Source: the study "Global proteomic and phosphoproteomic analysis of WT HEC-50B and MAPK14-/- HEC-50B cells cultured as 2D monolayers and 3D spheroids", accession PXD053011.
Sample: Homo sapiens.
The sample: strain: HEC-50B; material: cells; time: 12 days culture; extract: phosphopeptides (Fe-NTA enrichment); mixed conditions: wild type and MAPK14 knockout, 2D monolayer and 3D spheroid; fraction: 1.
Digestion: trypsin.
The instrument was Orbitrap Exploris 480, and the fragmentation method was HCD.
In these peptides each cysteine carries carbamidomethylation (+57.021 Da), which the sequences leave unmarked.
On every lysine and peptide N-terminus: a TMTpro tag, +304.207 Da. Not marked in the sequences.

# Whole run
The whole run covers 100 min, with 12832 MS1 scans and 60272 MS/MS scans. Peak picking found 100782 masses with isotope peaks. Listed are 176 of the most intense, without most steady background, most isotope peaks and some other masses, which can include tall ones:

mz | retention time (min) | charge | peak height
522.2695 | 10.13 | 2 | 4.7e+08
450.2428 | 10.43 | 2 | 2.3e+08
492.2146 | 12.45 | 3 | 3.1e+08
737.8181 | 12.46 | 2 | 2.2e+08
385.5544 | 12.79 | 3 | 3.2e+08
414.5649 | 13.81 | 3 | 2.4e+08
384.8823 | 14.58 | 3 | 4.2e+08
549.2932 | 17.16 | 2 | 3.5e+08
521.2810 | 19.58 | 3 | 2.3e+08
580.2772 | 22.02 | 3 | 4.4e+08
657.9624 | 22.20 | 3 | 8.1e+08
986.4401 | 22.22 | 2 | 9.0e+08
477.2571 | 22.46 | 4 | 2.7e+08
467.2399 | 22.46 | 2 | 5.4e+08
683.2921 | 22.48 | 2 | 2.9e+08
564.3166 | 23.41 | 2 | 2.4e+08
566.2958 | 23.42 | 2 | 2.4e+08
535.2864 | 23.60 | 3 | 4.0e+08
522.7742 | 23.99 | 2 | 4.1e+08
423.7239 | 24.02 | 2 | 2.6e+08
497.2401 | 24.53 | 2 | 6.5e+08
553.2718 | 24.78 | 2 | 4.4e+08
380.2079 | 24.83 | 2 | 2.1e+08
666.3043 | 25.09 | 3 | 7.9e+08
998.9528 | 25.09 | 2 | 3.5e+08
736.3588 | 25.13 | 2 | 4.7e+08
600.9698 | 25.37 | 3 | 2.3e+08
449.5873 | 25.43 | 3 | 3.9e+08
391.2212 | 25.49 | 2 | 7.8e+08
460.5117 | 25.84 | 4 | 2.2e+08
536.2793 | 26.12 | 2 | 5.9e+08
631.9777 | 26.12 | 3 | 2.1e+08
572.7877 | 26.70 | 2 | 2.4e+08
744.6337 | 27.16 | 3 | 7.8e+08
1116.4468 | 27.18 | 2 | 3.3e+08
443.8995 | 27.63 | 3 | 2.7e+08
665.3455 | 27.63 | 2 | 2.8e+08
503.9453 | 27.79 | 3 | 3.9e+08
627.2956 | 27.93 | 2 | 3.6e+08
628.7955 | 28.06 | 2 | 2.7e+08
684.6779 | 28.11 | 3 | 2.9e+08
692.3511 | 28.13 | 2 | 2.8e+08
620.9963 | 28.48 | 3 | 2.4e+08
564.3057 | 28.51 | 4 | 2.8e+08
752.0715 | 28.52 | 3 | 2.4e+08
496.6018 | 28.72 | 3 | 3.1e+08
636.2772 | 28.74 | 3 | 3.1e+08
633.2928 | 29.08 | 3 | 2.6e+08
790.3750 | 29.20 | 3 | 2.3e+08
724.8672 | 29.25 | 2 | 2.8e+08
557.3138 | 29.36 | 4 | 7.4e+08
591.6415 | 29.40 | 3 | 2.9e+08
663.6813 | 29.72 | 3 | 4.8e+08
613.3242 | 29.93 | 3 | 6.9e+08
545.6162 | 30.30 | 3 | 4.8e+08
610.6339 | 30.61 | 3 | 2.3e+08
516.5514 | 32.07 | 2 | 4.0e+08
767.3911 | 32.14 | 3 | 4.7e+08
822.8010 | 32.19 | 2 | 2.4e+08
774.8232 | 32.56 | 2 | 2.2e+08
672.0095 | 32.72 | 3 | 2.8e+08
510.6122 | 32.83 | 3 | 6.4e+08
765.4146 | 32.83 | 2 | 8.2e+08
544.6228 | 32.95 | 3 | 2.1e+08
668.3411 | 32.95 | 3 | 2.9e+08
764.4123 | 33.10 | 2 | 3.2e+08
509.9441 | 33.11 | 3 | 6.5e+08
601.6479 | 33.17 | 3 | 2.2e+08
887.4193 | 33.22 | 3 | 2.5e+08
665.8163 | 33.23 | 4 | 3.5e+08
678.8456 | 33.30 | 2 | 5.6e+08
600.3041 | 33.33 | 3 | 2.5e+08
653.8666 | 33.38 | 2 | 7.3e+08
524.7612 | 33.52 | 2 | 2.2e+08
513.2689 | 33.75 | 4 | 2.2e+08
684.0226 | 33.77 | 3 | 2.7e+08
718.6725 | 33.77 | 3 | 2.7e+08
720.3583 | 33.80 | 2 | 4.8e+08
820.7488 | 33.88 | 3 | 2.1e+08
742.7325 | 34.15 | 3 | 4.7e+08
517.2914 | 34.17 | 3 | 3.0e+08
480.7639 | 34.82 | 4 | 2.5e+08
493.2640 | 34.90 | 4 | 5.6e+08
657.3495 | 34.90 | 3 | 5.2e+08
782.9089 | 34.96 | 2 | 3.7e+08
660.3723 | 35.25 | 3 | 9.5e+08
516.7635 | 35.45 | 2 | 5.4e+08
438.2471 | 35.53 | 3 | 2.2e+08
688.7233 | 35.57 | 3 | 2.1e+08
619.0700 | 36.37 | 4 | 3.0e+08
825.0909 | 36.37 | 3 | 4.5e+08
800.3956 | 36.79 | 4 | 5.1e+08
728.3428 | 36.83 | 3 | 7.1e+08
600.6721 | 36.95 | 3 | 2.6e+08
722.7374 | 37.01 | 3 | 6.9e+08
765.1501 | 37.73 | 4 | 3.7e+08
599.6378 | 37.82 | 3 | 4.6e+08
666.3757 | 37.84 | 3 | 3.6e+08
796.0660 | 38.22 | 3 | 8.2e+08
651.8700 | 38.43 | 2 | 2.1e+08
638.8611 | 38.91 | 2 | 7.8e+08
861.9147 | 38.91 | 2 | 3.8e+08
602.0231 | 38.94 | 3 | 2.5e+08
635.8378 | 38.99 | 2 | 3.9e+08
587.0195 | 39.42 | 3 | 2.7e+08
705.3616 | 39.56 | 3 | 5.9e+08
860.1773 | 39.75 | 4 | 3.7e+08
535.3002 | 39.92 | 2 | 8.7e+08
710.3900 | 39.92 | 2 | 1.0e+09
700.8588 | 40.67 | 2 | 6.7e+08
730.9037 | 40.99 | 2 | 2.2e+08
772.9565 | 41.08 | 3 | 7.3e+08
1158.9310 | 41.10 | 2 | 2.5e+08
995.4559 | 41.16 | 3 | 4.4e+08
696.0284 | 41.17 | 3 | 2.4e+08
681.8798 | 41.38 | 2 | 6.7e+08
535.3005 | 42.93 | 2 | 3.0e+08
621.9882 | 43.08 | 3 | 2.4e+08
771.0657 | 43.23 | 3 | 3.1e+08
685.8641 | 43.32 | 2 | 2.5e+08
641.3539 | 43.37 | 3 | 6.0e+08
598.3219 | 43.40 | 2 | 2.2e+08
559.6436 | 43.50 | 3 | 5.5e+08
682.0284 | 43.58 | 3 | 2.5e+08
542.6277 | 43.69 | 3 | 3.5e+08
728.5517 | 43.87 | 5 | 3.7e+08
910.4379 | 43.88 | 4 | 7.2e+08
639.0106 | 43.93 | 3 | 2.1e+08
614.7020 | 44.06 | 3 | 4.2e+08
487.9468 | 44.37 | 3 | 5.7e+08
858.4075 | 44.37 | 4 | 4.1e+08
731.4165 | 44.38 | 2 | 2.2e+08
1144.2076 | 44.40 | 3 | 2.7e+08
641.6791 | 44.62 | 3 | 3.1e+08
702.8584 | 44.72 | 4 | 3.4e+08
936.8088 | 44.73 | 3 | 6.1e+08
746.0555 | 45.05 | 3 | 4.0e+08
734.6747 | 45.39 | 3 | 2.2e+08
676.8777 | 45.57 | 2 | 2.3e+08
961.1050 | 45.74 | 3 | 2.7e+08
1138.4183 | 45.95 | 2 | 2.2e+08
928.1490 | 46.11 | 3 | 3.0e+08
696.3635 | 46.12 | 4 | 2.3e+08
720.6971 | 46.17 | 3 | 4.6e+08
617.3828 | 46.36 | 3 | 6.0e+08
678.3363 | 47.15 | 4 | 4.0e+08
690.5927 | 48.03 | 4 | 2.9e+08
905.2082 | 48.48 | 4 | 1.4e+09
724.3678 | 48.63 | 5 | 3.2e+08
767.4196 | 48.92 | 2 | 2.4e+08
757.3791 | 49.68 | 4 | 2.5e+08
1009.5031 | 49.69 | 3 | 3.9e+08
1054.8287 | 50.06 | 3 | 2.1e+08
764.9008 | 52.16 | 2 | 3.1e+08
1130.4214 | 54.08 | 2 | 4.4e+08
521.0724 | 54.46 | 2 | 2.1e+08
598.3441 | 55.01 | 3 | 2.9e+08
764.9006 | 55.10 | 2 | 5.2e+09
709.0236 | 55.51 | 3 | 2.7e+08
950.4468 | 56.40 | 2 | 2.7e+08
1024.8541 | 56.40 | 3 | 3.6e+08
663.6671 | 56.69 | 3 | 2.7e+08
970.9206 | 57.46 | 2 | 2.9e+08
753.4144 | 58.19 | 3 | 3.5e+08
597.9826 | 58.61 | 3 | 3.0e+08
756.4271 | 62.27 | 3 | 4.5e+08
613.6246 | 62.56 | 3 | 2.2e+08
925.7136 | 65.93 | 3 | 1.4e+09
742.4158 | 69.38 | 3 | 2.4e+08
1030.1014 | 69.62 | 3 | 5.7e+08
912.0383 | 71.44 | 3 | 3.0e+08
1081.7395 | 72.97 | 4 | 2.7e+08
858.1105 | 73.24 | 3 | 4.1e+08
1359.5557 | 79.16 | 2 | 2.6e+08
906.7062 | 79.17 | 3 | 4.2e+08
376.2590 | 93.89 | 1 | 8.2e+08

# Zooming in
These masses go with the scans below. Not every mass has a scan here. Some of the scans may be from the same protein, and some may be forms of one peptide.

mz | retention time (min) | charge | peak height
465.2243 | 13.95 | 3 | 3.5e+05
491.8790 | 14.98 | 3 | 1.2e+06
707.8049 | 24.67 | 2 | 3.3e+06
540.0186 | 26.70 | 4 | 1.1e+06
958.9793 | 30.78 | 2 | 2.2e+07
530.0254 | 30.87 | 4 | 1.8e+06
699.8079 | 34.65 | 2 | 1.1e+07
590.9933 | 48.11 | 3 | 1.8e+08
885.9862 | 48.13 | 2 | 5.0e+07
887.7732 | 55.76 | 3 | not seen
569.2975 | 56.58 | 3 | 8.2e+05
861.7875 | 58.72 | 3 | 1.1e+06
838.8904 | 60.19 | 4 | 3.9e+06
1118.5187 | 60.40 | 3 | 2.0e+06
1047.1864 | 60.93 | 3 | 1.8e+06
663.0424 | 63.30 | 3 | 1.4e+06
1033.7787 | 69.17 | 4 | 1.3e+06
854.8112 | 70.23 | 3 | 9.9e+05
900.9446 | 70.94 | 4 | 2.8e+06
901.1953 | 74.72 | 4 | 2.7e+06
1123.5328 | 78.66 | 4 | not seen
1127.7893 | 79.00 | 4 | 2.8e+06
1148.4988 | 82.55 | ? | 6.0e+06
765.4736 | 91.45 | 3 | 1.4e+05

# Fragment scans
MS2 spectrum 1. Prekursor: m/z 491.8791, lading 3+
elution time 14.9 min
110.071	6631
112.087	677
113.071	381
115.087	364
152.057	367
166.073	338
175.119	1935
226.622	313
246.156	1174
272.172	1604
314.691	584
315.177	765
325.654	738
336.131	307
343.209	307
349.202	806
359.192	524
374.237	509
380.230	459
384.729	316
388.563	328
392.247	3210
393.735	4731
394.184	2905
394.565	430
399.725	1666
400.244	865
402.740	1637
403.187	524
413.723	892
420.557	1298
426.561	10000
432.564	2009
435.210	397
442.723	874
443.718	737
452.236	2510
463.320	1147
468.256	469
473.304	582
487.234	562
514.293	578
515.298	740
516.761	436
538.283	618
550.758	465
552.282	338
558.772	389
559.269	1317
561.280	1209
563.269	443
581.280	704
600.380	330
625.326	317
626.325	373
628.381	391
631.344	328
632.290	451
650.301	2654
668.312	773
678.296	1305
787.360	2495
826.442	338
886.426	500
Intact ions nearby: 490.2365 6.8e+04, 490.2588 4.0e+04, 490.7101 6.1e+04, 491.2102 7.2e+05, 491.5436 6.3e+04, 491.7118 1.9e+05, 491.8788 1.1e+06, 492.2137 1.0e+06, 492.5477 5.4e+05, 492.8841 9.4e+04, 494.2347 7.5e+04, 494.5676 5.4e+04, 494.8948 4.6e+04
Suggested sequence: SVHS[Phospho]EHS[Phospho]AR
Est. probability: 80%
Next best: S[Phospho]VHSEHS[Phospho]AR (20%)
The doubt is over which residue is modified.
Peak assignments under the best match:
110.071  imm(H)
112.087  imm(R-NH3)
175.119  y1
226.622  y4-H3PO4++
246.156  y2
314.691  b3++
315.177  y3-H3PO4
349.202  b4-H3PO4++
392.247  b1
413.723  b5-H3PO4++
452.236  y4-H3PO4
463.320  a2
473.304  b2-H2O
581.280  y5-H3PO4
600.380  a3
826.442  b5-H3PO4

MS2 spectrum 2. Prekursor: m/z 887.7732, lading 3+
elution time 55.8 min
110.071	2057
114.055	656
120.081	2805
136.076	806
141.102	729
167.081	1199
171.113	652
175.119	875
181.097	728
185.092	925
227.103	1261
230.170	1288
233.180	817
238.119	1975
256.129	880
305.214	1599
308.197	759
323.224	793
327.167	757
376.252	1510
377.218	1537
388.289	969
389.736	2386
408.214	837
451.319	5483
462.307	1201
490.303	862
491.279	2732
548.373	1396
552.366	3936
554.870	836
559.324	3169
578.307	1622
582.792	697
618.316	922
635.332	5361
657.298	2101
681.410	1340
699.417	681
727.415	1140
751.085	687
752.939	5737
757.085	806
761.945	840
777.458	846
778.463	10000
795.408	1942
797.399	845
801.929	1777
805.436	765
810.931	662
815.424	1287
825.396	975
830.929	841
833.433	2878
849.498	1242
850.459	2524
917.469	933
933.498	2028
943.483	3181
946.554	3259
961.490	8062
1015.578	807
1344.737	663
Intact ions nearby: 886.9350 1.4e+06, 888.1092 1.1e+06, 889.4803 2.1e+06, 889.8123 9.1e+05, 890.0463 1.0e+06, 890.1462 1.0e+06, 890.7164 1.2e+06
Suggested sequence: ADSGPTQPPLS[Phospho]LS[Phospho]PAPETK
Est. probability: 98%
Next best: none found
Peak assignments:
227.103  internal PE
238.119  internal GPT-H2O
256.129  internal GPT
305.214  intact tag
308.197  internal PPL
327.167  internal PTQ
376.252  b1
389.736  y4++
451.319  y1
491.279  b2
552.366  y2
578.307  b3
635.332  b4
681.410  y3
778.463  y4
801.929  y12-H3PO4++
805.436  a6
815.424  b6-H2O
833.433  b6
849.498  y5
933.498  a7
943.483  b7-H2O
946.554  y6
961.490  b7
1015.578  y7-H3PO4

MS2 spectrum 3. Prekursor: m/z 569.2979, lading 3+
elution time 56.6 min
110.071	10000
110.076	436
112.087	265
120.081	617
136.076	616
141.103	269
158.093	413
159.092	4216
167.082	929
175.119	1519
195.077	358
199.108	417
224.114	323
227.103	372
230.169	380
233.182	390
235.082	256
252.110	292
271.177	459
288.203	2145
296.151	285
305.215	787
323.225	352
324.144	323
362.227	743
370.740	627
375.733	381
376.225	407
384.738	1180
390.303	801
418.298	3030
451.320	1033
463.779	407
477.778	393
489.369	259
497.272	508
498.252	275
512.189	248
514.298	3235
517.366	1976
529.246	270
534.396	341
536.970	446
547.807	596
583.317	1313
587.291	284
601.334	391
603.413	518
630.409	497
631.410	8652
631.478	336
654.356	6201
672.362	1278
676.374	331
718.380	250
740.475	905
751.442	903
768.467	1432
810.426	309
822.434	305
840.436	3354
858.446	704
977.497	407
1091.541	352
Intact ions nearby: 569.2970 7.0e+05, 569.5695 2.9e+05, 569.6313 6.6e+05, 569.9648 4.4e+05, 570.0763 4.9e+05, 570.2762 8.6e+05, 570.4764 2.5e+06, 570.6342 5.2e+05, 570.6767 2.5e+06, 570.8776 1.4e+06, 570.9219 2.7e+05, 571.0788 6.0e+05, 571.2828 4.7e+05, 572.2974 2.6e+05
Suggested sequence: IVNHWAS[Phospho]PELR
Est. probability: 99%
Next best: none found
Peak assignments:
110.071  imm(H)
112.087  imm(R-NH3)
158.093  y1-NH3
159.092  imm(W)
175.119  y1
199.108  internal PE-CO
224.114  internal NH-CO
227.103  internal PE
252.110  internal NH
271.177  y2-NH3
288.203  y2
296.151  internal HW-CO
305.215  intact tag
324.144  internal HW
375.733  b4-H2O++
376.225  b4-NH3++
384.738  b4++
390.303  a1
418.298  b1
477.778  b5++
489.369  a2
497.272  y4-NH3
514.298  y4
517.366  b2
547.807  b7-H3PO4++
583.317  y5-H3PO4
603.413  a3
631.410  b3
654.356  y6-H3PO4
740.475  a4
751.442  b4-NH3
768.467  b4
840.436  y7-H3PO4
977.497  y8-H3PO4
1091.541  y9-H3PO4

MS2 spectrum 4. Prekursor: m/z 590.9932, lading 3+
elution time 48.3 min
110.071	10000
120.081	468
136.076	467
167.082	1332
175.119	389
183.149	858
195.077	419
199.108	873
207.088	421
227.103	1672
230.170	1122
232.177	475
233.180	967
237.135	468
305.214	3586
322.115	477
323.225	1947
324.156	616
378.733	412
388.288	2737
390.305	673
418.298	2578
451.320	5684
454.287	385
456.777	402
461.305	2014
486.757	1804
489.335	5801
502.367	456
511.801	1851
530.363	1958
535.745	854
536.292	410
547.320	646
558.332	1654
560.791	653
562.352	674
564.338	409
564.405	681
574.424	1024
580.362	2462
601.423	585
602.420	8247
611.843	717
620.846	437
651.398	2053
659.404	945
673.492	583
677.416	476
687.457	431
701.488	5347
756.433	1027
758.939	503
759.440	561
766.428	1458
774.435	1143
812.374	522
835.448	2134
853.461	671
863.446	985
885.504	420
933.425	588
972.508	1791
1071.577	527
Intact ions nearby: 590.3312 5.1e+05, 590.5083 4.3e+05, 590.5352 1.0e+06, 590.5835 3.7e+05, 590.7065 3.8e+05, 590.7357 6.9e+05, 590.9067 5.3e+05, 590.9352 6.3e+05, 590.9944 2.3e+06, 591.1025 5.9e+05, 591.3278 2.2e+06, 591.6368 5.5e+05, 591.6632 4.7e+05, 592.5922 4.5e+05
Suggested sequence: IAIVHS[Phospho]DAEK
Est. probability: 99%
Next best: none found
Peak assignments:
110.071  imm(H)
237.135  internal VH
305.214  intact tag
390.305  a1
418.298  b1
451.320  y1
454.287  b6-H3PO4++
486.757  y6-H3PO4++
489.335  b2
511.801  b7-H3PO4++
535.745  y6++
536.292  y7-H3PO4++
547.320  b8-H3PO4++
558.332  p-H3PO4+++
560.791  b7++
562.352  y2-H2O
574.424  a3
580.362  y2
602.420  b3
611.843  b9-H3PO4++
651.398  y3
673.492  a4
701.488  b4
766.428  y4
835.448  y5-H3PO4
933.425  y5
972.508  y6-H3PO4
1071.577  y7-H3PO4

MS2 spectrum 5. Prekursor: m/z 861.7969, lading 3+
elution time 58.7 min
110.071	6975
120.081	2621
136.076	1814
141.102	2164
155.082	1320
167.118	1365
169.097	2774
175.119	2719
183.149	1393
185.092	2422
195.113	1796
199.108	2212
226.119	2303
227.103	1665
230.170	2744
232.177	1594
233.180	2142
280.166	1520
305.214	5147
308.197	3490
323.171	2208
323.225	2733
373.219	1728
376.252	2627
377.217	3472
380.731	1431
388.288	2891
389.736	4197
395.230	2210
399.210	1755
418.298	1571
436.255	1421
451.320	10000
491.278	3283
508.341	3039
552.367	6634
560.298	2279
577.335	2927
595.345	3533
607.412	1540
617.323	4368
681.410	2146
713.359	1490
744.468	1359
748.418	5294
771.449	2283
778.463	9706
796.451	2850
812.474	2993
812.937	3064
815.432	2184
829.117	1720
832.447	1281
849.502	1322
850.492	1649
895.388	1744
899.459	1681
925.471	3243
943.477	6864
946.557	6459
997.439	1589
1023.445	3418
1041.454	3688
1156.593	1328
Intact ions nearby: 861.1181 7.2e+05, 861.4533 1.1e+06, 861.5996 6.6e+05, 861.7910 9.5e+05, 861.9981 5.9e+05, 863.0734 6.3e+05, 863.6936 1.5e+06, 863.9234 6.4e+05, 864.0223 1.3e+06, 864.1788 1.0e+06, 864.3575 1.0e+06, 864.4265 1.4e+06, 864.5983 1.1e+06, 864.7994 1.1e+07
Suggested sequence: ADS[Phospho]GPTQPPLSLSPAPETK isolated at M+2
Est. probability: 90%
Next best: none found
Peak assignments:
305.214  intact tag
308.197  internal PPL
323.171  internal QPP
376.252  b1
380.731  y4-H2O++
389.736  y4++
395.230  internal PPLS
436.255  internal QPPL
451.320  y1
491.278  b2
552.367  y2
560.298  b3-H3PO4
595.345  internal PPLSLS
617.323  b4-H3PO4
681.410  y3
778.463  y4
849.502  y5
895.388  b6-H2O
943.477  b7-H3PO4
946.557  y6
1023.445  b7-H2O
1041.454  b7

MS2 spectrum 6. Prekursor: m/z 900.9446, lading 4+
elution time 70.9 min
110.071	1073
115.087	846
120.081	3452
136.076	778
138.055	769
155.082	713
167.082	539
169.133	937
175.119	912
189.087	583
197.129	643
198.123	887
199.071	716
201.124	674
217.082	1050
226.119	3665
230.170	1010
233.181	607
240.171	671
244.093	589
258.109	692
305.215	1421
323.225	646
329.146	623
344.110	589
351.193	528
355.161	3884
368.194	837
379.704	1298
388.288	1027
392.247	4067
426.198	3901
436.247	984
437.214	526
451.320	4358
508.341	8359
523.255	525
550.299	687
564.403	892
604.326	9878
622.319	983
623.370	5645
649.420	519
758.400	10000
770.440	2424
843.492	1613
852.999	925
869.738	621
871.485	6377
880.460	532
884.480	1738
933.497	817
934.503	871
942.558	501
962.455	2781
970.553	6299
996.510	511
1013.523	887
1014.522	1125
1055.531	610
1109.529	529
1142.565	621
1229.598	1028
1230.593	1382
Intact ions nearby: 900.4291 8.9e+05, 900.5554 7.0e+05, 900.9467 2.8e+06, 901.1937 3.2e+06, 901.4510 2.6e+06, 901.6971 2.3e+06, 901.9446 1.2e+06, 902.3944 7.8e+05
Suggested sequence: SPDPGIVPQEAPVGNS[Phospho]LSELSEENFDGK
Est. probability: 45%
Next best: SPDPGIVPQEAPVGNSLS[Phospho]ELSEENFDGK (40%); none of these (15%)
The doubt is over which residue is modified.
Peak assignments under the best match:
120.081  imm(F)
155.082  internal PG
169.133  internal VP-CO
189.087  internal SE-CO
197.129  internal VP
198.123  internal PQ-CO
199.071  internal SE-H2O
201.124  internal LS
217.082  internal SE
226.119  internal PQ
244.093  internal EN
258.109  internal QE
305.215  intact tag
329.146  internal QEA
355.161  internal PQE
368.194  internal PVGN
392.247  b1
426.198  internal PQEA
451.320  y1
508.341  y2
523.255  internal PQEAP
604.326  b3
622.319  internal PQEAPV
623.370  y3
758.400  b5
770.440  y4
843.492  a6
871.485  b6
884.480  y5
942.558  a7
970.553  b7
1013.523  y6
1014.522  y6 isotope
1142.565  y7
1229.598  y8
1230.593  y8 isotope

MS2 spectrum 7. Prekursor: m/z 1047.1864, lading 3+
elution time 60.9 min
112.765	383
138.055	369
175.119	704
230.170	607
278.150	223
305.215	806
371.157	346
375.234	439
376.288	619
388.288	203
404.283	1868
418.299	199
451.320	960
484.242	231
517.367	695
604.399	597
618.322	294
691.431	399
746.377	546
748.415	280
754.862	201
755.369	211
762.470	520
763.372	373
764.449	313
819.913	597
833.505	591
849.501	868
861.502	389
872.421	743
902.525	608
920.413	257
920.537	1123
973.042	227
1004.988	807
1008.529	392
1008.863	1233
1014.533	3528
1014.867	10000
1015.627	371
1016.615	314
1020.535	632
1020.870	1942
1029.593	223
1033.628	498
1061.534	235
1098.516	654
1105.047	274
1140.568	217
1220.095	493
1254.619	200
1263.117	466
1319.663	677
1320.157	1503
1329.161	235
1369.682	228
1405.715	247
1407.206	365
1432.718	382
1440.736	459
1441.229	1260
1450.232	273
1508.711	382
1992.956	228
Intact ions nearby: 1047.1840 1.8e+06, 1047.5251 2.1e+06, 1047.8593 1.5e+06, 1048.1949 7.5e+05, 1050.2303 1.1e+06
Suggested sequence: VLSSAASLPGSELPSSRPEGS[Phospho]QGGELSR
Est. probability: 90%
Next best: none found
Peak assignments:
175.119  y1
305.215  intact tag
371.157  internal PGSE
375.234  y3
376.288  a1
404.283  b1
484.242  internal PGSEL
517.367  b2
604.399  b3
618.322  y6
691.431  b4
746.377  y7
762.470  b5
763.372  y15-H3PO4++
819.913  y16-H3PO4++
833.505  b6
872.421  y9-H3PO4
902.525  b7-H2O
920.537  b7
1004.988  y20-H3PO4++
1014.533  p-H3PO4+++
1014.867  p-H3PO4+++ isotope
1033.628  b8
1061.534  y21-H3PO4++
1098.516  y11-H3PO4
1105.047  y22-H3PO4++
1140.568  y23-H3PO4++
1254.619  y12-H3PO4
1263.117  y26-H3PO4++
1319.663  y27-H3PO4++
1320.157  y27-H3PO4++ isotope

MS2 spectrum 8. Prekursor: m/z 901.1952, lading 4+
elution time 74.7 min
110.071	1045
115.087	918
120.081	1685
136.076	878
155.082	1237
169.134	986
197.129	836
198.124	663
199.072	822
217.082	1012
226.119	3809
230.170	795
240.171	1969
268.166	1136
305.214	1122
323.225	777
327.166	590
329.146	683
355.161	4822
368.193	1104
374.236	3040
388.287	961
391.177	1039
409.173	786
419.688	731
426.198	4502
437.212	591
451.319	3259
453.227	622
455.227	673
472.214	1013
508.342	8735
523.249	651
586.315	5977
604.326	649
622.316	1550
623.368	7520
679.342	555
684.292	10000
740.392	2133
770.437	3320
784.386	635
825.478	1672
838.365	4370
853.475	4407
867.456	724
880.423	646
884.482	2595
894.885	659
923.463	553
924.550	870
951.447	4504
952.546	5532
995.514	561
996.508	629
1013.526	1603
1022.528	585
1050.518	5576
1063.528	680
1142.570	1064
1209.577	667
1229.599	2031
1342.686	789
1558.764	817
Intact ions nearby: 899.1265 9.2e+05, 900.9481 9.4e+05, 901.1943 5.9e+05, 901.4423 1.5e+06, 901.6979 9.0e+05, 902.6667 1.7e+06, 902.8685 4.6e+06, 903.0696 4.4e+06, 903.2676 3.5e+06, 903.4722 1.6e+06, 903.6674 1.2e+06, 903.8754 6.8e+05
Suggested sequence: S[Phospho]PDPGIVPQEAPVGNSLSELSEENFDGK isolated at M+1
Est. probability: 90%
Next best: S[Phospho]PDPGIVPQEAPVGN[Deamidated]SLSELSEENFDGK (5%)
The extra dalton could be deamidation or an isotope peak.
Peak assignments under the best match:
120.081  imm(F)
155.082  internal PG
169.134  internal VP-CO
197.129  internal VP
198.124  internal PQ-CO
199.072  internal SE-H2O
217.082  internal SE
226.119  internal PQ
268.166  internal PGI
305.214  intact tag
329.146  internal QEA
355.161  internal PQE
368.193  internal PVGN
426.198  internal PQEA
451.319  y1
455.227  internal PVGNS
472.214  b1
508.342  y2
523.249  internal PQEAP
586.315  b3-H3PO4
622.316  internal PQEAPV
623.368  y3
684.292  b3
740.392  b5-H3PO4
770.437  y4
838.365  b5
853.475  b6-H3PO4
867.456  y5-NH3
884.482  y5
951.447  b6
952.546  b7-H3PO4
995.514  y6-H2O
996.508  y6-NH3
1013.526  y6
1022.528  a7
1050.518  b7
1063.528  y17++
1142.570  y7
1229.599  y8
1342.686  y9
1558.764  y11

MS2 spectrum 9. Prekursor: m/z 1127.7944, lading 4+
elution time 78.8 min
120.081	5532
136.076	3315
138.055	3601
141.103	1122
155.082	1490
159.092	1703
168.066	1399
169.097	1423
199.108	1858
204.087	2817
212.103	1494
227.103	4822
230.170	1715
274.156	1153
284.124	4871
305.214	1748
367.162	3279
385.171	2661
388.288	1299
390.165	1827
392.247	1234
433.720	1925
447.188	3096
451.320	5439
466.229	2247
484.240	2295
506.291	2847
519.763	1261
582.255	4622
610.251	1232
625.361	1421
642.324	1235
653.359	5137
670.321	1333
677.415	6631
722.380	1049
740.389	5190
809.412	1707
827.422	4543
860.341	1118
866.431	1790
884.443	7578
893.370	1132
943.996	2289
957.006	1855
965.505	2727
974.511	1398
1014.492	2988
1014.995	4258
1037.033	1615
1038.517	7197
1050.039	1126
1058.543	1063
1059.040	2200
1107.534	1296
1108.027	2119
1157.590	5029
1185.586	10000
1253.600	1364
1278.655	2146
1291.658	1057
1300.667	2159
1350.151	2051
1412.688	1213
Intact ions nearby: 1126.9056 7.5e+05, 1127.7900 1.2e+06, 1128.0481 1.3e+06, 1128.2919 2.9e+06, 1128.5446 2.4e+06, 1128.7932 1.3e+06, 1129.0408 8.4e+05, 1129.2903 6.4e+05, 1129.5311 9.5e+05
Suggested sequence: SNFSSGPGFPEYGYPADTVWPAM[Oxidation]EQVSSRPTS[Phospho]PEK isolated at M+1
Est. probability: 65%
Next best: SNFSSGPGFPEYGYPADTVWPAM[Oxidation]EQVSS[Phospho]RPTSPEK isolated at M+1 (5%); none of these (30%)
The doubt is over which residue is modified.
Peak assignments under the best match:
120.081  imm(F)
136.076  imm(Y)
141.103  internal PA-CO
155.082  internal GP
159.092  imm(W)
169.097  internal PA
199.108  internal PT
212.103  internal GPG
227.103  internal PE
284.124  internal PAD
305.214  intact tag
385.171  internal PADT
390.165  internal PEY
392.247  b1
447.188  internal PEYG
451.320  y1
484.240  internal PADTV
506.291  b2
610.251  internal PEYGY
625.361  a3
653.359  b3
670.321  internal PADTVW
677.415  y3
722.380  b4-H2O
740.389  b4
809.412  b5-H2O
827.422  b5
866.431  b6-H2O
884.443  b6
1038.517  b8
1157.590  a9
1185.586  b9

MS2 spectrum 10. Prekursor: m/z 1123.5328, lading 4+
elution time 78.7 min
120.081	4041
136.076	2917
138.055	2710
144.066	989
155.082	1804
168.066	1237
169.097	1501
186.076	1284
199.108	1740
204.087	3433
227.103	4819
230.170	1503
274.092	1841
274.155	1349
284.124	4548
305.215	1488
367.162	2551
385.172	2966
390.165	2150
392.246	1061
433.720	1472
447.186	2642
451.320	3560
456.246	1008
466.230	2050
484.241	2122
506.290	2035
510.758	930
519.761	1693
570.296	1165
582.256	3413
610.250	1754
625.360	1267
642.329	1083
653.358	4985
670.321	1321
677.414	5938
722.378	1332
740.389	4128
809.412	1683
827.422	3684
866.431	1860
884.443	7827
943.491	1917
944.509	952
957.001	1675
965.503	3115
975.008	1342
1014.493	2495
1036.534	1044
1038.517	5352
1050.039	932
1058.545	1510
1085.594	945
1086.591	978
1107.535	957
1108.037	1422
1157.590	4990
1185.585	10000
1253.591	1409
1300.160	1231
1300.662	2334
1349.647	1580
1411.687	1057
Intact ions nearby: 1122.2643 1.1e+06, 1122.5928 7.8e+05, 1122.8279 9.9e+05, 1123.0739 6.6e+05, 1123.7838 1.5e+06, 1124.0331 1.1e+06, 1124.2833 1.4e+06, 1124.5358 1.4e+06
Suggested sequence: SNFSSGPGFPEYGYPADTVWPAMEQVSSRPTS[Phospho]PEK
Est. probability: 70%
Next best: SNFSSGPGFPEYGYPADTVWPAMEQVSS[Phospho]RPTSPEK (5%); SNFSSGPGFPEYGYPADTVWPAMEQVSSRPT[Phospho]SPEK (5%); none of these (20%)
The doubt is over which residue is modified.
Peak assignments under the best match:
120.081  imm(F)
136.076  imm(Y)
155.082  internal GP
169.097  internal PA
199.108  internal PT
227.103  internal PE
284.124  internal PAD
305.215  intact tag
385.172  internal PADT
390.165  internal PEY
392.246  b1
447.186  internal PEYG
451.320  y1
484.241  internal PADTV
506.290  b2
610.250  internal PEYGY
625.360  a3
653.358  b3
670.321  internal PADTVW
677.414  y3
722.378  b4-H2O
740.389  b4
809.412  b5-H2O
827.422  b5
866.431  b6-H2O
884.443  b6
965.503  y15-H3PO4++
1014.493  y15++
1038.517  b8
1058.545  y16-H3PO4++
1107.535  y16++
1108.037  y16++ isotope
1157.590  a9
1185.585  b9
1300.160  y21-H3PO4++
1300.662  y21-H3PO4++ isotope
1411.687  b11

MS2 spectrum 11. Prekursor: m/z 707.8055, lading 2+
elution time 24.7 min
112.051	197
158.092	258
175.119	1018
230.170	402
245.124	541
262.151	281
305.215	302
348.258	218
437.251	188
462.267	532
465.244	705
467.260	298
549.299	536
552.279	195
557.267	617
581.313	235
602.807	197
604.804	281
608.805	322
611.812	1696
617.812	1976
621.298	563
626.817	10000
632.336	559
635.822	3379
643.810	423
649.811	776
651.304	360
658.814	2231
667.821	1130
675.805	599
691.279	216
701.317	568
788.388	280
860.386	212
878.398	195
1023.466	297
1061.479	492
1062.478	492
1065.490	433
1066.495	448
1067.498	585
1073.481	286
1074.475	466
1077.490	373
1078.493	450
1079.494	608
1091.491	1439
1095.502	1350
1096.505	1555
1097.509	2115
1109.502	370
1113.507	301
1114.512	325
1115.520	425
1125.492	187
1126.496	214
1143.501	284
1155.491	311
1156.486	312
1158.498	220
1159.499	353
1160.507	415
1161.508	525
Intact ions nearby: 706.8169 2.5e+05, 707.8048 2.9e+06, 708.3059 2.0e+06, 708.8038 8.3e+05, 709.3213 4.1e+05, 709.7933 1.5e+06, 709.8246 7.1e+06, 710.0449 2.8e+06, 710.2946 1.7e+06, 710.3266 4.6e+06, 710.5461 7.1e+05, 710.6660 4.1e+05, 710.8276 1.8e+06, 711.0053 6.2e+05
Suggested sequence: CSS[Phospho]M[Oxidation]SSLSR
Est. probability: 95%
Next best: none found
Peak assignments:
158.092  y1-NH3
175.119  y1
245.124  y2-NH3
262.151  y2
305.215  intact tag
437.251  a1
462.267  y4
465.244  b1
549.299  y5
552.279  b2
621.298  b3-H3PO4
632.336  y6-CH4SO
658.814  p-H3PO4++
675.805  p-CH4SO++
691.279  a3

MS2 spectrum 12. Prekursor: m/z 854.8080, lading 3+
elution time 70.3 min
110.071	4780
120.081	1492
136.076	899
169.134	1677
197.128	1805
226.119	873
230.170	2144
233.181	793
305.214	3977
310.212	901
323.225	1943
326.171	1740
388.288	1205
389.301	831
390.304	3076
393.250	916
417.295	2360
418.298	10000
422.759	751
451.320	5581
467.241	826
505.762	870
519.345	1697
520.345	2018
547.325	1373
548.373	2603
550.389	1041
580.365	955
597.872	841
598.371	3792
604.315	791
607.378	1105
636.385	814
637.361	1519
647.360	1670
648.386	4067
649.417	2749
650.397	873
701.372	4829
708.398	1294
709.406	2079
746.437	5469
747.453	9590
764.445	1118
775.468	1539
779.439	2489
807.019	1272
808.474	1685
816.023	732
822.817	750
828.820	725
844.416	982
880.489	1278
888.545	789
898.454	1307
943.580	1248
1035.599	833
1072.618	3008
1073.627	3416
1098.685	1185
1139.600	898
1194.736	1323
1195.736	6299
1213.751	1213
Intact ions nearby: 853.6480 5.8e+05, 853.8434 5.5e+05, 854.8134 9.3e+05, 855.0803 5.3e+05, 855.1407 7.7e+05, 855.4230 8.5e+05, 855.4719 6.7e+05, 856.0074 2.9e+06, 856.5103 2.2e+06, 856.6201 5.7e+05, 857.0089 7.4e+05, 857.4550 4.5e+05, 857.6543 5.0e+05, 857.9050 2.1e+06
Suggested sequence: LTEVPVEPVLTVHPES[Phospho]K
Est. probability: 99%
Next best: none found
Peak assignments:
110.071  imm(H)
305.214  intact tag
310.212  internal PVL
326.171  internal EVP
390.304  a1
418.298  b1
451.320  y1
519.345  b2
520.345  y2-H3PO4
648.386  b3
746.437  y4-H3PO4
747.453  b4
844.416  y4
943.580  b6
1072.618  b7
1073.627  b7 isotope

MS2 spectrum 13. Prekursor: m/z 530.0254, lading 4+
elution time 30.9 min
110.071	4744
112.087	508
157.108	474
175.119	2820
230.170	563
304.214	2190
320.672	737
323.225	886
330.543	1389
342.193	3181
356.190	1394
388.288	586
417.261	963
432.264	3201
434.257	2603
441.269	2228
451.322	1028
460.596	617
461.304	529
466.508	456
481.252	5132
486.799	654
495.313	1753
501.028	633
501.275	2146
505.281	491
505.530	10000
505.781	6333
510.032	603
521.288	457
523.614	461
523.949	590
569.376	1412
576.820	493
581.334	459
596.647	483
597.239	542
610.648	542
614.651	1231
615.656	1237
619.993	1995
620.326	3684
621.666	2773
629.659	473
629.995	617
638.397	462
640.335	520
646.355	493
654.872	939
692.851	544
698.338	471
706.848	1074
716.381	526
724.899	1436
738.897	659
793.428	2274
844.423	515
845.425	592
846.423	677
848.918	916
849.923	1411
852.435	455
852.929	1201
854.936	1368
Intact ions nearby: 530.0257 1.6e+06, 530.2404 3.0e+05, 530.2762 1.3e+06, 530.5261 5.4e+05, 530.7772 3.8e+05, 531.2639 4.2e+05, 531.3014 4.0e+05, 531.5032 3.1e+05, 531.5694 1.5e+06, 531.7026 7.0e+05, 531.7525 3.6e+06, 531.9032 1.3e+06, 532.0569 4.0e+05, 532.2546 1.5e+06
Suggested sequence: EHS[Phospho]AFGDRPEKR
Est. probability: 99%
Next best: none found
Peak assignments:
110.071  imm(H)
112.087  imm(R-NH3)
157.108  y1-H2O
175.119  y1
304.214  y2++
320.672  b3-H3PO4++
330.543  y5+++
356.190  b4-H3PO4++
417.261  y4++
434.257  b1
460.596  y9+++
486.799  y5-NH3++
495.313  y5++
505.530  p-H3PO4++++
505.781  p-H3PO4++++ isotope
581.334  y7++
640.335  b3-H3PO4
646.355  y8-NH3++
654.872  y8++
706.848  b10-H3PO4++
724.899  y10-H3PO4++
793.428  y11-H3PO4++

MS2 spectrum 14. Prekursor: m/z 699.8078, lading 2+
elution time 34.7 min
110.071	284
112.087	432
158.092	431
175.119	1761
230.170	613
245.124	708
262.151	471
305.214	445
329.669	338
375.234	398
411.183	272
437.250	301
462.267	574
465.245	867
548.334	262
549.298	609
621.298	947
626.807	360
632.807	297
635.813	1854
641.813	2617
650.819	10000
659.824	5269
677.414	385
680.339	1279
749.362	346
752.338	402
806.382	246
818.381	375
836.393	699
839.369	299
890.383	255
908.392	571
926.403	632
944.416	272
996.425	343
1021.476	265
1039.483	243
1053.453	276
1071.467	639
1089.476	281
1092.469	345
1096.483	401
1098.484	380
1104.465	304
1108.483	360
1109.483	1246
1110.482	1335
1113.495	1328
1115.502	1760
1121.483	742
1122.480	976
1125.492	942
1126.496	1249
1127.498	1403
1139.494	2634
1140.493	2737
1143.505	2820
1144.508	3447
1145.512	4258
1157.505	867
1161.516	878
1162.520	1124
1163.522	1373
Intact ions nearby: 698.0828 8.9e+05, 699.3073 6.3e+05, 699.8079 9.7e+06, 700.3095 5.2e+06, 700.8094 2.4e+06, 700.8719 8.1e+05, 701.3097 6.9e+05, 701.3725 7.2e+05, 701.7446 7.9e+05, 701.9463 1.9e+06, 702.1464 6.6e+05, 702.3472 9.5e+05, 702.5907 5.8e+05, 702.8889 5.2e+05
Relative to scan 11, the neutral mass is about 16.00 Da lighter. Shared peaks include that scan's b1, y1, y2, y4 and y5.
Suggested sequence: CSS[Phospho]MSSLSR
Est. probability: 85%
Next best: CS[Phospho]SMSSLSR (15%)
The doubt is over which residue is modified.
Peak assignments under the best match:
112.087  imm(R-NH3)
158.092  y1-NH3
175.119  y1
245.124  y2-NH3
262.151  y2
305.214  intact tag
375.234  y3
437.250  a1
462.267  y4
465.245  b1
549.298  y5
621.298  b3-H3PO4
650.819  p-H3PO4++
680.339  y6
749.362  y7-H3PO4
752.338  b4-H3PO4
836.393  y8-H3PO4
839.369  b5-H3PO4
926.403  b6-H3PO4
1039.483  b7-H3PO4

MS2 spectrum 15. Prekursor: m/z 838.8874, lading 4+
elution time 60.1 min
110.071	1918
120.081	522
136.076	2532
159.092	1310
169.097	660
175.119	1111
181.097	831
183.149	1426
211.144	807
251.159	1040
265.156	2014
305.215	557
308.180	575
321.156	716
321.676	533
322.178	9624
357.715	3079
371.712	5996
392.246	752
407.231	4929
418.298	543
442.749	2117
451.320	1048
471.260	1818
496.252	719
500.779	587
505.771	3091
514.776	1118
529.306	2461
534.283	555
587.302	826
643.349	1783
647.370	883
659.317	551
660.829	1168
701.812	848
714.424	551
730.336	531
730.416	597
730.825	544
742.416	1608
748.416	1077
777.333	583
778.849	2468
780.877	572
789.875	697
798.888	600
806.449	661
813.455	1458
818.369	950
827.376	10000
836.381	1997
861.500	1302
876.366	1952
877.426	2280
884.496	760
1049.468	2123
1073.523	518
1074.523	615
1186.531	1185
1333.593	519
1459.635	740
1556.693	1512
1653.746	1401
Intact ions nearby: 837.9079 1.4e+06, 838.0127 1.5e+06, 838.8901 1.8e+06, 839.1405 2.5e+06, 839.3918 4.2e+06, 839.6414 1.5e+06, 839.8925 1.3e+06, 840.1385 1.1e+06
Suggested sequence: SHNVAAGSYEAPLPPGS[Phospho]FHGDFAYGTYR
Est. probability: 99%
Next best: none found
Peak assignments:
110.071  imm(H)
120.081  imm(F)
136.076  imm(Y)
169.097  internal AP
175.119  y1
183.149  internal PL-CO
211.144  internal PL
265.156  b2++
305.215  intact tag
321.156  y2-NH3
322.178  b3++
371.712  b4++
392.246  b1
407.231  b5++
442.749  b6++
471.260  b7++
496.252  y4
505.771  b8-H2O++
514.776  b8++
529.306  b2
587.302  b9-H2O++
643.349  b3
659.317  y5
660.829  b10++
701.812  y12-H3PO4++
714.424  a4
742.416  b4
778.849  y14-H3PO4++
813.455  b5
827.376  y15-H3PO4++
876.366  y15++
877.426  y7
884.496  b6
1049.468  y9
1186.531  y10
1333.593  y11
1459.635  y13-H3PO4
1556.693  y14-H3PO4
1653.746  y15-H3PO4

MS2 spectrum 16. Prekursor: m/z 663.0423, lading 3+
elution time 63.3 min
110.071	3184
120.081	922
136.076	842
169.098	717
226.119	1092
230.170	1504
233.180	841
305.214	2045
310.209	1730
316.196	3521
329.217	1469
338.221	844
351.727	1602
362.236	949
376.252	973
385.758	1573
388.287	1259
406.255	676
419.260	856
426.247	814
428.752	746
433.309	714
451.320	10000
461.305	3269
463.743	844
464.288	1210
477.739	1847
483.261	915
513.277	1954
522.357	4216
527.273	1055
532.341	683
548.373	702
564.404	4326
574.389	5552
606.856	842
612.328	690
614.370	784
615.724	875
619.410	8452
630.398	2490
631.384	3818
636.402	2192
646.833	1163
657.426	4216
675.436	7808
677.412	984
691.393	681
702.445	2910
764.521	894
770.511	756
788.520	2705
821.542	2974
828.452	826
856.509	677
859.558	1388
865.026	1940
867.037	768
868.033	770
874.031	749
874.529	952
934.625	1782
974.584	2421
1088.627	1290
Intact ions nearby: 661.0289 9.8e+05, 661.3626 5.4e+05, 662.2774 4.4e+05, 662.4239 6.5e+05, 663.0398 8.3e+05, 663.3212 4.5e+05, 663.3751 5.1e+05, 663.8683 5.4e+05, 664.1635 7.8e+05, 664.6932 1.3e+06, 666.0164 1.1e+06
Suggested sequence: unknown

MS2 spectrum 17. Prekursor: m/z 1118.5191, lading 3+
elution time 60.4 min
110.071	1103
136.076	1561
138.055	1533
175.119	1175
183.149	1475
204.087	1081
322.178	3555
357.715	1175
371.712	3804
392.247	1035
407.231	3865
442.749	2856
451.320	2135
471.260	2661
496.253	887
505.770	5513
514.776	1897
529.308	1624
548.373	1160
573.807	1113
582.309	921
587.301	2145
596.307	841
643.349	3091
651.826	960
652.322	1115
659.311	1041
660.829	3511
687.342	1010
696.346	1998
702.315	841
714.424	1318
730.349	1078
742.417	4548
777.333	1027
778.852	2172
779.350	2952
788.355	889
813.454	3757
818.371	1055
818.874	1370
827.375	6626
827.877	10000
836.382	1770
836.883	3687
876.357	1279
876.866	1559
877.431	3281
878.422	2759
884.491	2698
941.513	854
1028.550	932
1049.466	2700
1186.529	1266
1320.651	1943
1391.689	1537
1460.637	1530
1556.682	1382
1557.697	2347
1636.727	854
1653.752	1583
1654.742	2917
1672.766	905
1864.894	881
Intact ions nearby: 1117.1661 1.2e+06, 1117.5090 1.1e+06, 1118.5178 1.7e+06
Suggested sequence: SHNVAAGSYEAPLPPGS[Phospho]FHGDFAYGTYR isolated at M+1
Est. probability: 99%
Next best: none found
Peak assignments:
110.071  imm(H)
136.076  imm(Y)
175.119  y1
322.178  b3++
371.712  b4++
392.247  b1
407.231  b5++
442.749  b6++
471.260  b7++
496.253  y4
505.770  b8-H2O++
514.776  b8++
529.308  b2
587.301  b9-H2O++
596.307  b9++
643.349  b3
651.826  b10-H2O++
652.322  b10-H2O++ isotope
659.311  y5
660.829  b10++
687.342  b11-H2O++
696.346  b11++
714.424  a4
730.349  y6
742.417  b4
778.852  y14-H3PO4++
779.350  y14-H3PO4++ isotope
813.454  b5
827.375  y15-H3PO4++
827.877  y15-H3PO4++ isotope
876.357  y15++
876.866  y15++ isotope
884.491  b6
941.513  b7
1028.550  b8
1049.466  y9
1186.529  y10
1320.651  b10
1391.689  b11
1556.682  y14-H3PO4
1557.697  y14-H3PO4 isotope
1653.752  y15-H3PO4
1654.742  y15-H3PO4 isotope

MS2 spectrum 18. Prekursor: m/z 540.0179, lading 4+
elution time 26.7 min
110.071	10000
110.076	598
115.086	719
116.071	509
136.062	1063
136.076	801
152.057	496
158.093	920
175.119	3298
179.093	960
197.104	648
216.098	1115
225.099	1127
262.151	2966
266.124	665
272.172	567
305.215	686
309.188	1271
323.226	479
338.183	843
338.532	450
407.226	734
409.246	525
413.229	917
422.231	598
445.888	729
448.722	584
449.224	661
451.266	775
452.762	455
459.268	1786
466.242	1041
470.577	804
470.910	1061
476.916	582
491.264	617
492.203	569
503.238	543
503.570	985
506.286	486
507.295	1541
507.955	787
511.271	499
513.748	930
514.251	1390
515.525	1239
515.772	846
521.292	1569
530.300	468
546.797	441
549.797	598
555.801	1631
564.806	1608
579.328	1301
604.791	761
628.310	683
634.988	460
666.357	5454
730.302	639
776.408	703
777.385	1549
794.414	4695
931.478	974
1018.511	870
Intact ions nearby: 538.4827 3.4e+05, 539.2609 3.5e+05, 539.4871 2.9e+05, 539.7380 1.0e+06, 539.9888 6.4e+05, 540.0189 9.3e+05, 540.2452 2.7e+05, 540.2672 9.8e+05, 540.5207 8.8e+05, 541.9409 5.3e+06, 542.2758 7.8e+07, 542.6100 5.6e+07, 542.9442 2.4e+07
Suggested sequence: RSS[Phospho]LSSHSHQSQIYR
Est. probability: 50%
Next best: RS[Phospho]SLSSHSHQSQIYR (45%)
The doubt is over which residue is modified.
Peak assignments under the best match:
110.071  imm(H)
136.076  imm(Y)
158.093  y1-NH3
175.119  y1
197.104  internal SH-CO
216.098  internal QS
225.099  internal SH
266.124  internal HQ
305.215  intact tag
309.188  b3-H3PO4++
338.183  y2
409.246  b5-H3PO4++
449.224  b5-H2O++
451.266  y3
452.762  b6-H3PO4++
466.242  y7++
515.525  p-H3PO4++++
515.772  p-H3PO4++++ isotope
521.292  b7-H3PO4++
564.806  b8-H3PO4++
579.328  y4
604.791  b8-H2O++
666.357  y5
776.408  y6-H2O
777.385  y6-NH3
794.414  y6
931.478  y7
1018.511  y8

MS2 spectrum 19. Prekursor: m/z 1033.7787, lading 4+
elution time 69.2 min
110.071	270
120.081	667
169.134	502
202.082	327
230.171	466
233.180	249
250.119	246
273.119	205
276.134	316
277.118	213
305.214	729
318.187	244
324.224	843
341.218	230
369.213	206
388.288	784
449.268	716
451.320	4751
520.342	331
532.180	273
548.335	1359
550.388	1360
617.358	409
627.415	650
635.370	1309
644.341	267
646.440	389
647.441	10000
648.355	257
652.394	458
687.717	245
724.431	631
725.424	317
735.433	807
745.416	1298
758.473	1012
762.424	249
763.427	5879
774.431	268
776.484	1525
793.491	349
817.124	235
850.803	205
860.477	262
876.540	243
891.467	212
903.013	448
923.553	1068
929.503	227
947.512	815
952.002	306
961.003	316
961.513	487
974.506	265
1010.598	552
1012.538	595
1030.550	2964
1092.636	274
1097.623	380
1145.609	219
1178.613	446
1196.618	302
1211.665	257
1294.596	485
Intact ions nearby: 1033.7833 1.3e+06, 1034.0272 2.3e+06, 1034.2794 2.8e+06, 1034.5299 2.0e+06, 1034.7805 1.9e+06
Suggested sequence: GSVSQPST[Phospho]PS[Phospho]PPKPTGIFQTSANSSFEPVK
Est. probability: 85%
Next best: none of these (15%)
Peak assignments:
120.081  imm(F)
202.082  internal NS
273.119  internal SAN
276.134  internal FQ
277.118  internal FE
305.214  intact tag
324.224  y3++
369.213  internal PTGI
449.268  b2
451.320  y1
520.342  a3
548.335  b3
550.388  y2
617.358  b4-H2O
627.415  internal PPK
635.370  b4
644.341  internal PTGIFQ
647.441  y3
735.433  a5
745.416  b5-H2O
758.473  y4-H2O
763.427  b5
776.484  y4
860.477  b6
891.467  internal PS[Phospho]PPK
923.553  y5
929.503  b7-H2O
947.512  b7
961.003  b13-H3PO4++
961.513  b13-H3PO4++ isotope
1030.550  b8-H3PO4
1097.623  y7
1211.665  y8
1294.596  b10-H3PO4

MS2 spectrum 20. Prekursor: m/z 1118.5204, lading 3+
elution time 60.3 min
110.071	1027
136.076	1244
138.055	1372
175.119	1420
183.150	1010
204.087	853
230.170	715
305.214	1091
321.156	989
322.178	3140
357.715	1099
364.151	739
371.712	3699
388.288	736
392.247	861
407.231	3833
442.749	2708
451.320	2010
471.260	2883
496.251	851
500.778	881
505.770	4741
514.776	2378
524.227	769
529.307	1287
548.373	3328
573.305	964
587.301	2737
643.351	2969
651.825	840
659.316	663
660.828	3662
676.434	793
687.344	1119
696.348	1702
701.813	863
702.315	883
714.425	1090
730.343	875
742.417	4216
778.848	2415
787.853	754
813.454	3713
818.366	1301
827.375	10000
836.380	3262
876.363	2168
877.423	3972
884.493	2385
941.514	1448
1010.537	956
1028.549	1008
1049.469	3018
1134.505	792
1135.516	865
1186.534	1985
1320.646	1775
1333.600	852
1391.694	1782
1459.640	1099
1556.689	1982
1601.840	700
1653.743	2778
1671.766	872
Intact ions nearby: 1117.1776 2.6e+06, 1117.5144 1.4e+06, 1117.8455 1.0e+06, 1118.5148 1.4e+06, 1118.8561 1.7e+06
Suggested sequence: SHNVAAGSYEAPLPPGS[Phospho]FHGDFAYGTYR isolated at M+1
Est. probability: 99%
Next best: none found
Peak assignments:
110.071  imm(H)
136.076  imm(Y)
175.119  y1
305.214  intact tag
321.156  y2-NH3
322.178  b3++
364.151  internal YEA
371.712  b4++
392.247  b1
407.231  b5++
442.749  b6++
471.260  b7++
496.251  y4
505.770  b8-H2O++
514.776  b8++
529.307  b2
587.301  b9-H2O++
643.351  b3
651.825  b10-H2O++
659.316  y5
660.828  b10++
687.344  b11-H2O++
696.348  b11++
701.813  y12-H3PO4++
702.315  y12-H3PO4++ isotope
714.425  a4
742.417  b4
778.848  y14-H3PO4++
813.454  b5
827.375  y15-H3PO4++
876.363  y15++
877.423  y7
884.493  b6
941.514  b7
1010.537  b8-H2O
1028.549  b8
1049.469  y9
1186.534  y10
1320.646  b10
1333.600  y11
1391.694  b11
1459.640  y13-H3PO4
1556.689  y14-H3PO4
1601.840  b13
1653.743  y15-H3PO4

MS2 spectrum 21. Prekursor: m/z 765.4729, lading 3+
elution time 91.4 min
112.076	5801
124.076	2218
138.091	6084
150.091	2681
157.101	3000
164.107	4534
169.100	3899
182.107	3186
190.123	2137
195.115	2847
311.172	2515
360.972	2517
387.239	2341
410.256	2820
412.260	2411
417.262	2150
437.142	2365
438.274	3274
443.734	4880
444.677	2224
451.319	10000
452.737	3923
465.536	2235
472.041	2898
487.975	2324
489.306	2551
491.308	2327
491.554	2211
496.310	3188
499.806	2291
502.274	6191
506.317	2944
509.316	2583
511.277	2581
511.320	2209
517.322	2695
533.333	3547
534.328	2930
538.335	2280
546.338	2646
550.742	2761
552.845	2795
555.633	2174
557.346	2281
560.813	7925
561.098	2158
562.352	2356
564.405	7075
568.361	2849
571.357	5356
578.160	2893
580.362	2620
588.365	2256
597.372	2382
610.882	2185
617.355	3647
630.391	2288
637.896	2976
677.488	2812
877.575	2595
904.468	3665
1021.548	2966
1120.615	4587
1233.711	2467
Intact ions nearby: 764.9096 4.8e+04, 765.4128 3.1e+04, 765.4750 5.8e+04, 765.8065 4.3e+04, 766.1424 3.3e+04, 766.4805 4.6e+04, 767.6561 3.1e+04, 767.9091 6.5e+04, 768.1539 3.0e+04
Suggested sequence: VGDGTTSVVIIAAELLK
Est. probability: 85%
Next best: none of these (15%)
Peak assignments:
451.319  y1
564.405  y2
677.488  y3
877.575  y5
904.468  b7-H2O
1021.548  b8
1120.615  b9
1233.711  b10

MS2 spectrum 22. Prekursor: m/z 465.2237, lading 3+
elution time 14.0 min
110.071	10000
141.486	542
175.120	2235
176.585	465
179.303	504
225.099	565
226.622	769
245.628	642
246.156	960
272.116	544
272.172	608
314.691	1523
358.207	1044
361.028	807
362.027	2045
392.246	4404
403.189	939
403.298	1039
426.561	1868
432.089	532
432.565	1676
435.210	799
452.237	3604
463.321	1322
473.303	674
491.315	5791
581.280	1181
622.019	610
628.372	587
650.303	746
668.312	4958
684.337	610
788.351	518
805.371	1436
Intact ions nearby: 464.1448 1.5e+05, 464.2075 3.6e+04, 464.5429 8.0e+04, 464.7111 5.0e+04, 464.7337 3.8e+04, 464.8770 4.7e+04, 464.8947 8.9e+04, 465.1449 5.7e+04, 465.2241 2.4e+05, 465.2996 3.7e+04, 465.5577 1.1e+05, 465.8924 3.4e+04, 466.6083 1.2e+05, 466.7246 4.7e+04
Suggested sequence: SVHSEHS[Phospho]AR
Est. probability: 99%
Next best: none found
Peak assignments:
110.071  imm(H)
175.120  y1
225.099  internal HS
226.622  y4-H3PO4++
246.156  y2
314.691  b3++
358.207  b4++
392.246  b1
403.189  y7-H3PO4++
432.565  p-H3PO4+++
452.237  y4-H3PO4
463.321  a2
473.303  b2-H2O
491.315  b2
581.280  y5-H3PO4
628.372  b3
668.312  y6-H3PO4
805.371  y7-H3PO4

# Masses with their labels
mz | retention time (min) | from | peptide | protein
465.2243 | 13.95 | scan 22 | SVHSEHS[Phospho]AR | SEC16A
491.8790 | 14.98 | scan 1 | SVHS[Phospho]EHS[Phospho]AR (site uncertain) | SEC16A
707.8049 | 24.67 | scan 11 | CSS[Phospho]M[Oxidation]SSLSR | SEC16A
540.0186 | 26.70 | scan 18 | RSS[Phospho]LSSHSHQSQIYR (site uncertain) | SEC16A
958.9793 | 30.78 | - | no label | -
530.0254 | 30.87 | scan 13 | EHS[Phospho]AFGDRPEKR | SEC16A
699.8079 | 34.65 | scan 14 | CSS[Phospho]MSSLSR (site uncertain) | SEC16A
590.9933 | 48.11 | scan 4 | IAIVHS[Phospho]DAEK | PNN
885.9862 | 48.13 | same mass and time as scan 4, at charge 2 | IAIVHS[Phospho]DAEK | PNN
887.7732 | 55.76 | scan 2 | ADSGPTQPPLS[Phospho]LS[Phospho]PAPETK | SEC16A
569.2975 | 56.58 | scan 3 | IVNHWAS[Phospho]PELR | SEC16A
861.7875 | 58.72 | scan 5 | ADS[Phospho]GPTQPPLSLSPAPETK isolated at M+2 | SEC16A
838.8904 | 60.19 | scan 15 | SHNVAAGSYEAPLPPGS[Phospho]FHGDFAYGTYR | SEC16A
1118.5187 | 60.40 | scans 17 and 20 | SHNVAAGSYEAPLPPGS[Phospho]FHGDFAYGTYR isolated at M+1 | SEC16A
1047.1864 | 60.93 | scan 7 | VLSSAASLPGSELPSSRPEGS[Phospho]QGGELSR | SEC16A
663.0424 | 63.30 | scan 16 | no label | -
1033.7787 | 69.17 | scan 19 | GSVSQPST[Phospho]PS[Phospho]PPKPTGIFQTSANSSFEPVK | SEC16A
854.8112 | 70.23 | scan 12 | LTEVPVEPVLTVHPES[Phospho]K | PNN
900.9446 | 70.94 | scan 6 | SPDPGIVPQEAPVGNS[Phospho]LSELSEENFDGK (site uncertain) | SEC16A
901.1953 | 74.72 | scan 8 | S[Phospho]PDPGIVPQEAPVGNSLSELSEENFDGK isolated at M+1 | SEC16A
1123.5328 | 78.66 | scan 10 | SNFSSGPGFPEYGYPADTVWPAMEQVSSRPTS[Phospho]PEK (site uncertain) | SEC16A
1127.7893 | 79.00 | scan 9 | SNFSSGPGFPEYGYPADTVWPAM[Oxidation]EQVSSRPTS[Phospho]PEK isolated at M+1 (uncertain) | SEC16A, if the peptide is right
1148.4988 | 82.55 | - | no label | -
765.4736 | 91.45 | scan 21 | VGDGTTSVVIIAAELLK | TCP1

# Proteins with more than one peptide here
- Scans 1, 2, 3, 5, 6, 7, 8, 10, 11, 13, 14, 15, 17, 18, 19, 20 and 22: 11 peptides of Protein transport protein Sec16A (SEC16A, O15027). These scans cover residues 308-318, 586-615, 1303-1314, 1347-1355, 1367-1444, 2022-2049, 2071-2089 and 2265-2301 of its 2357 residues. Scan 9 may belong here too.
- Scans 4 and 12: 2 peptides of Pinin (PNN, Q9H307). These scans cover residues 342-351 and 537-553 of its 717 residues.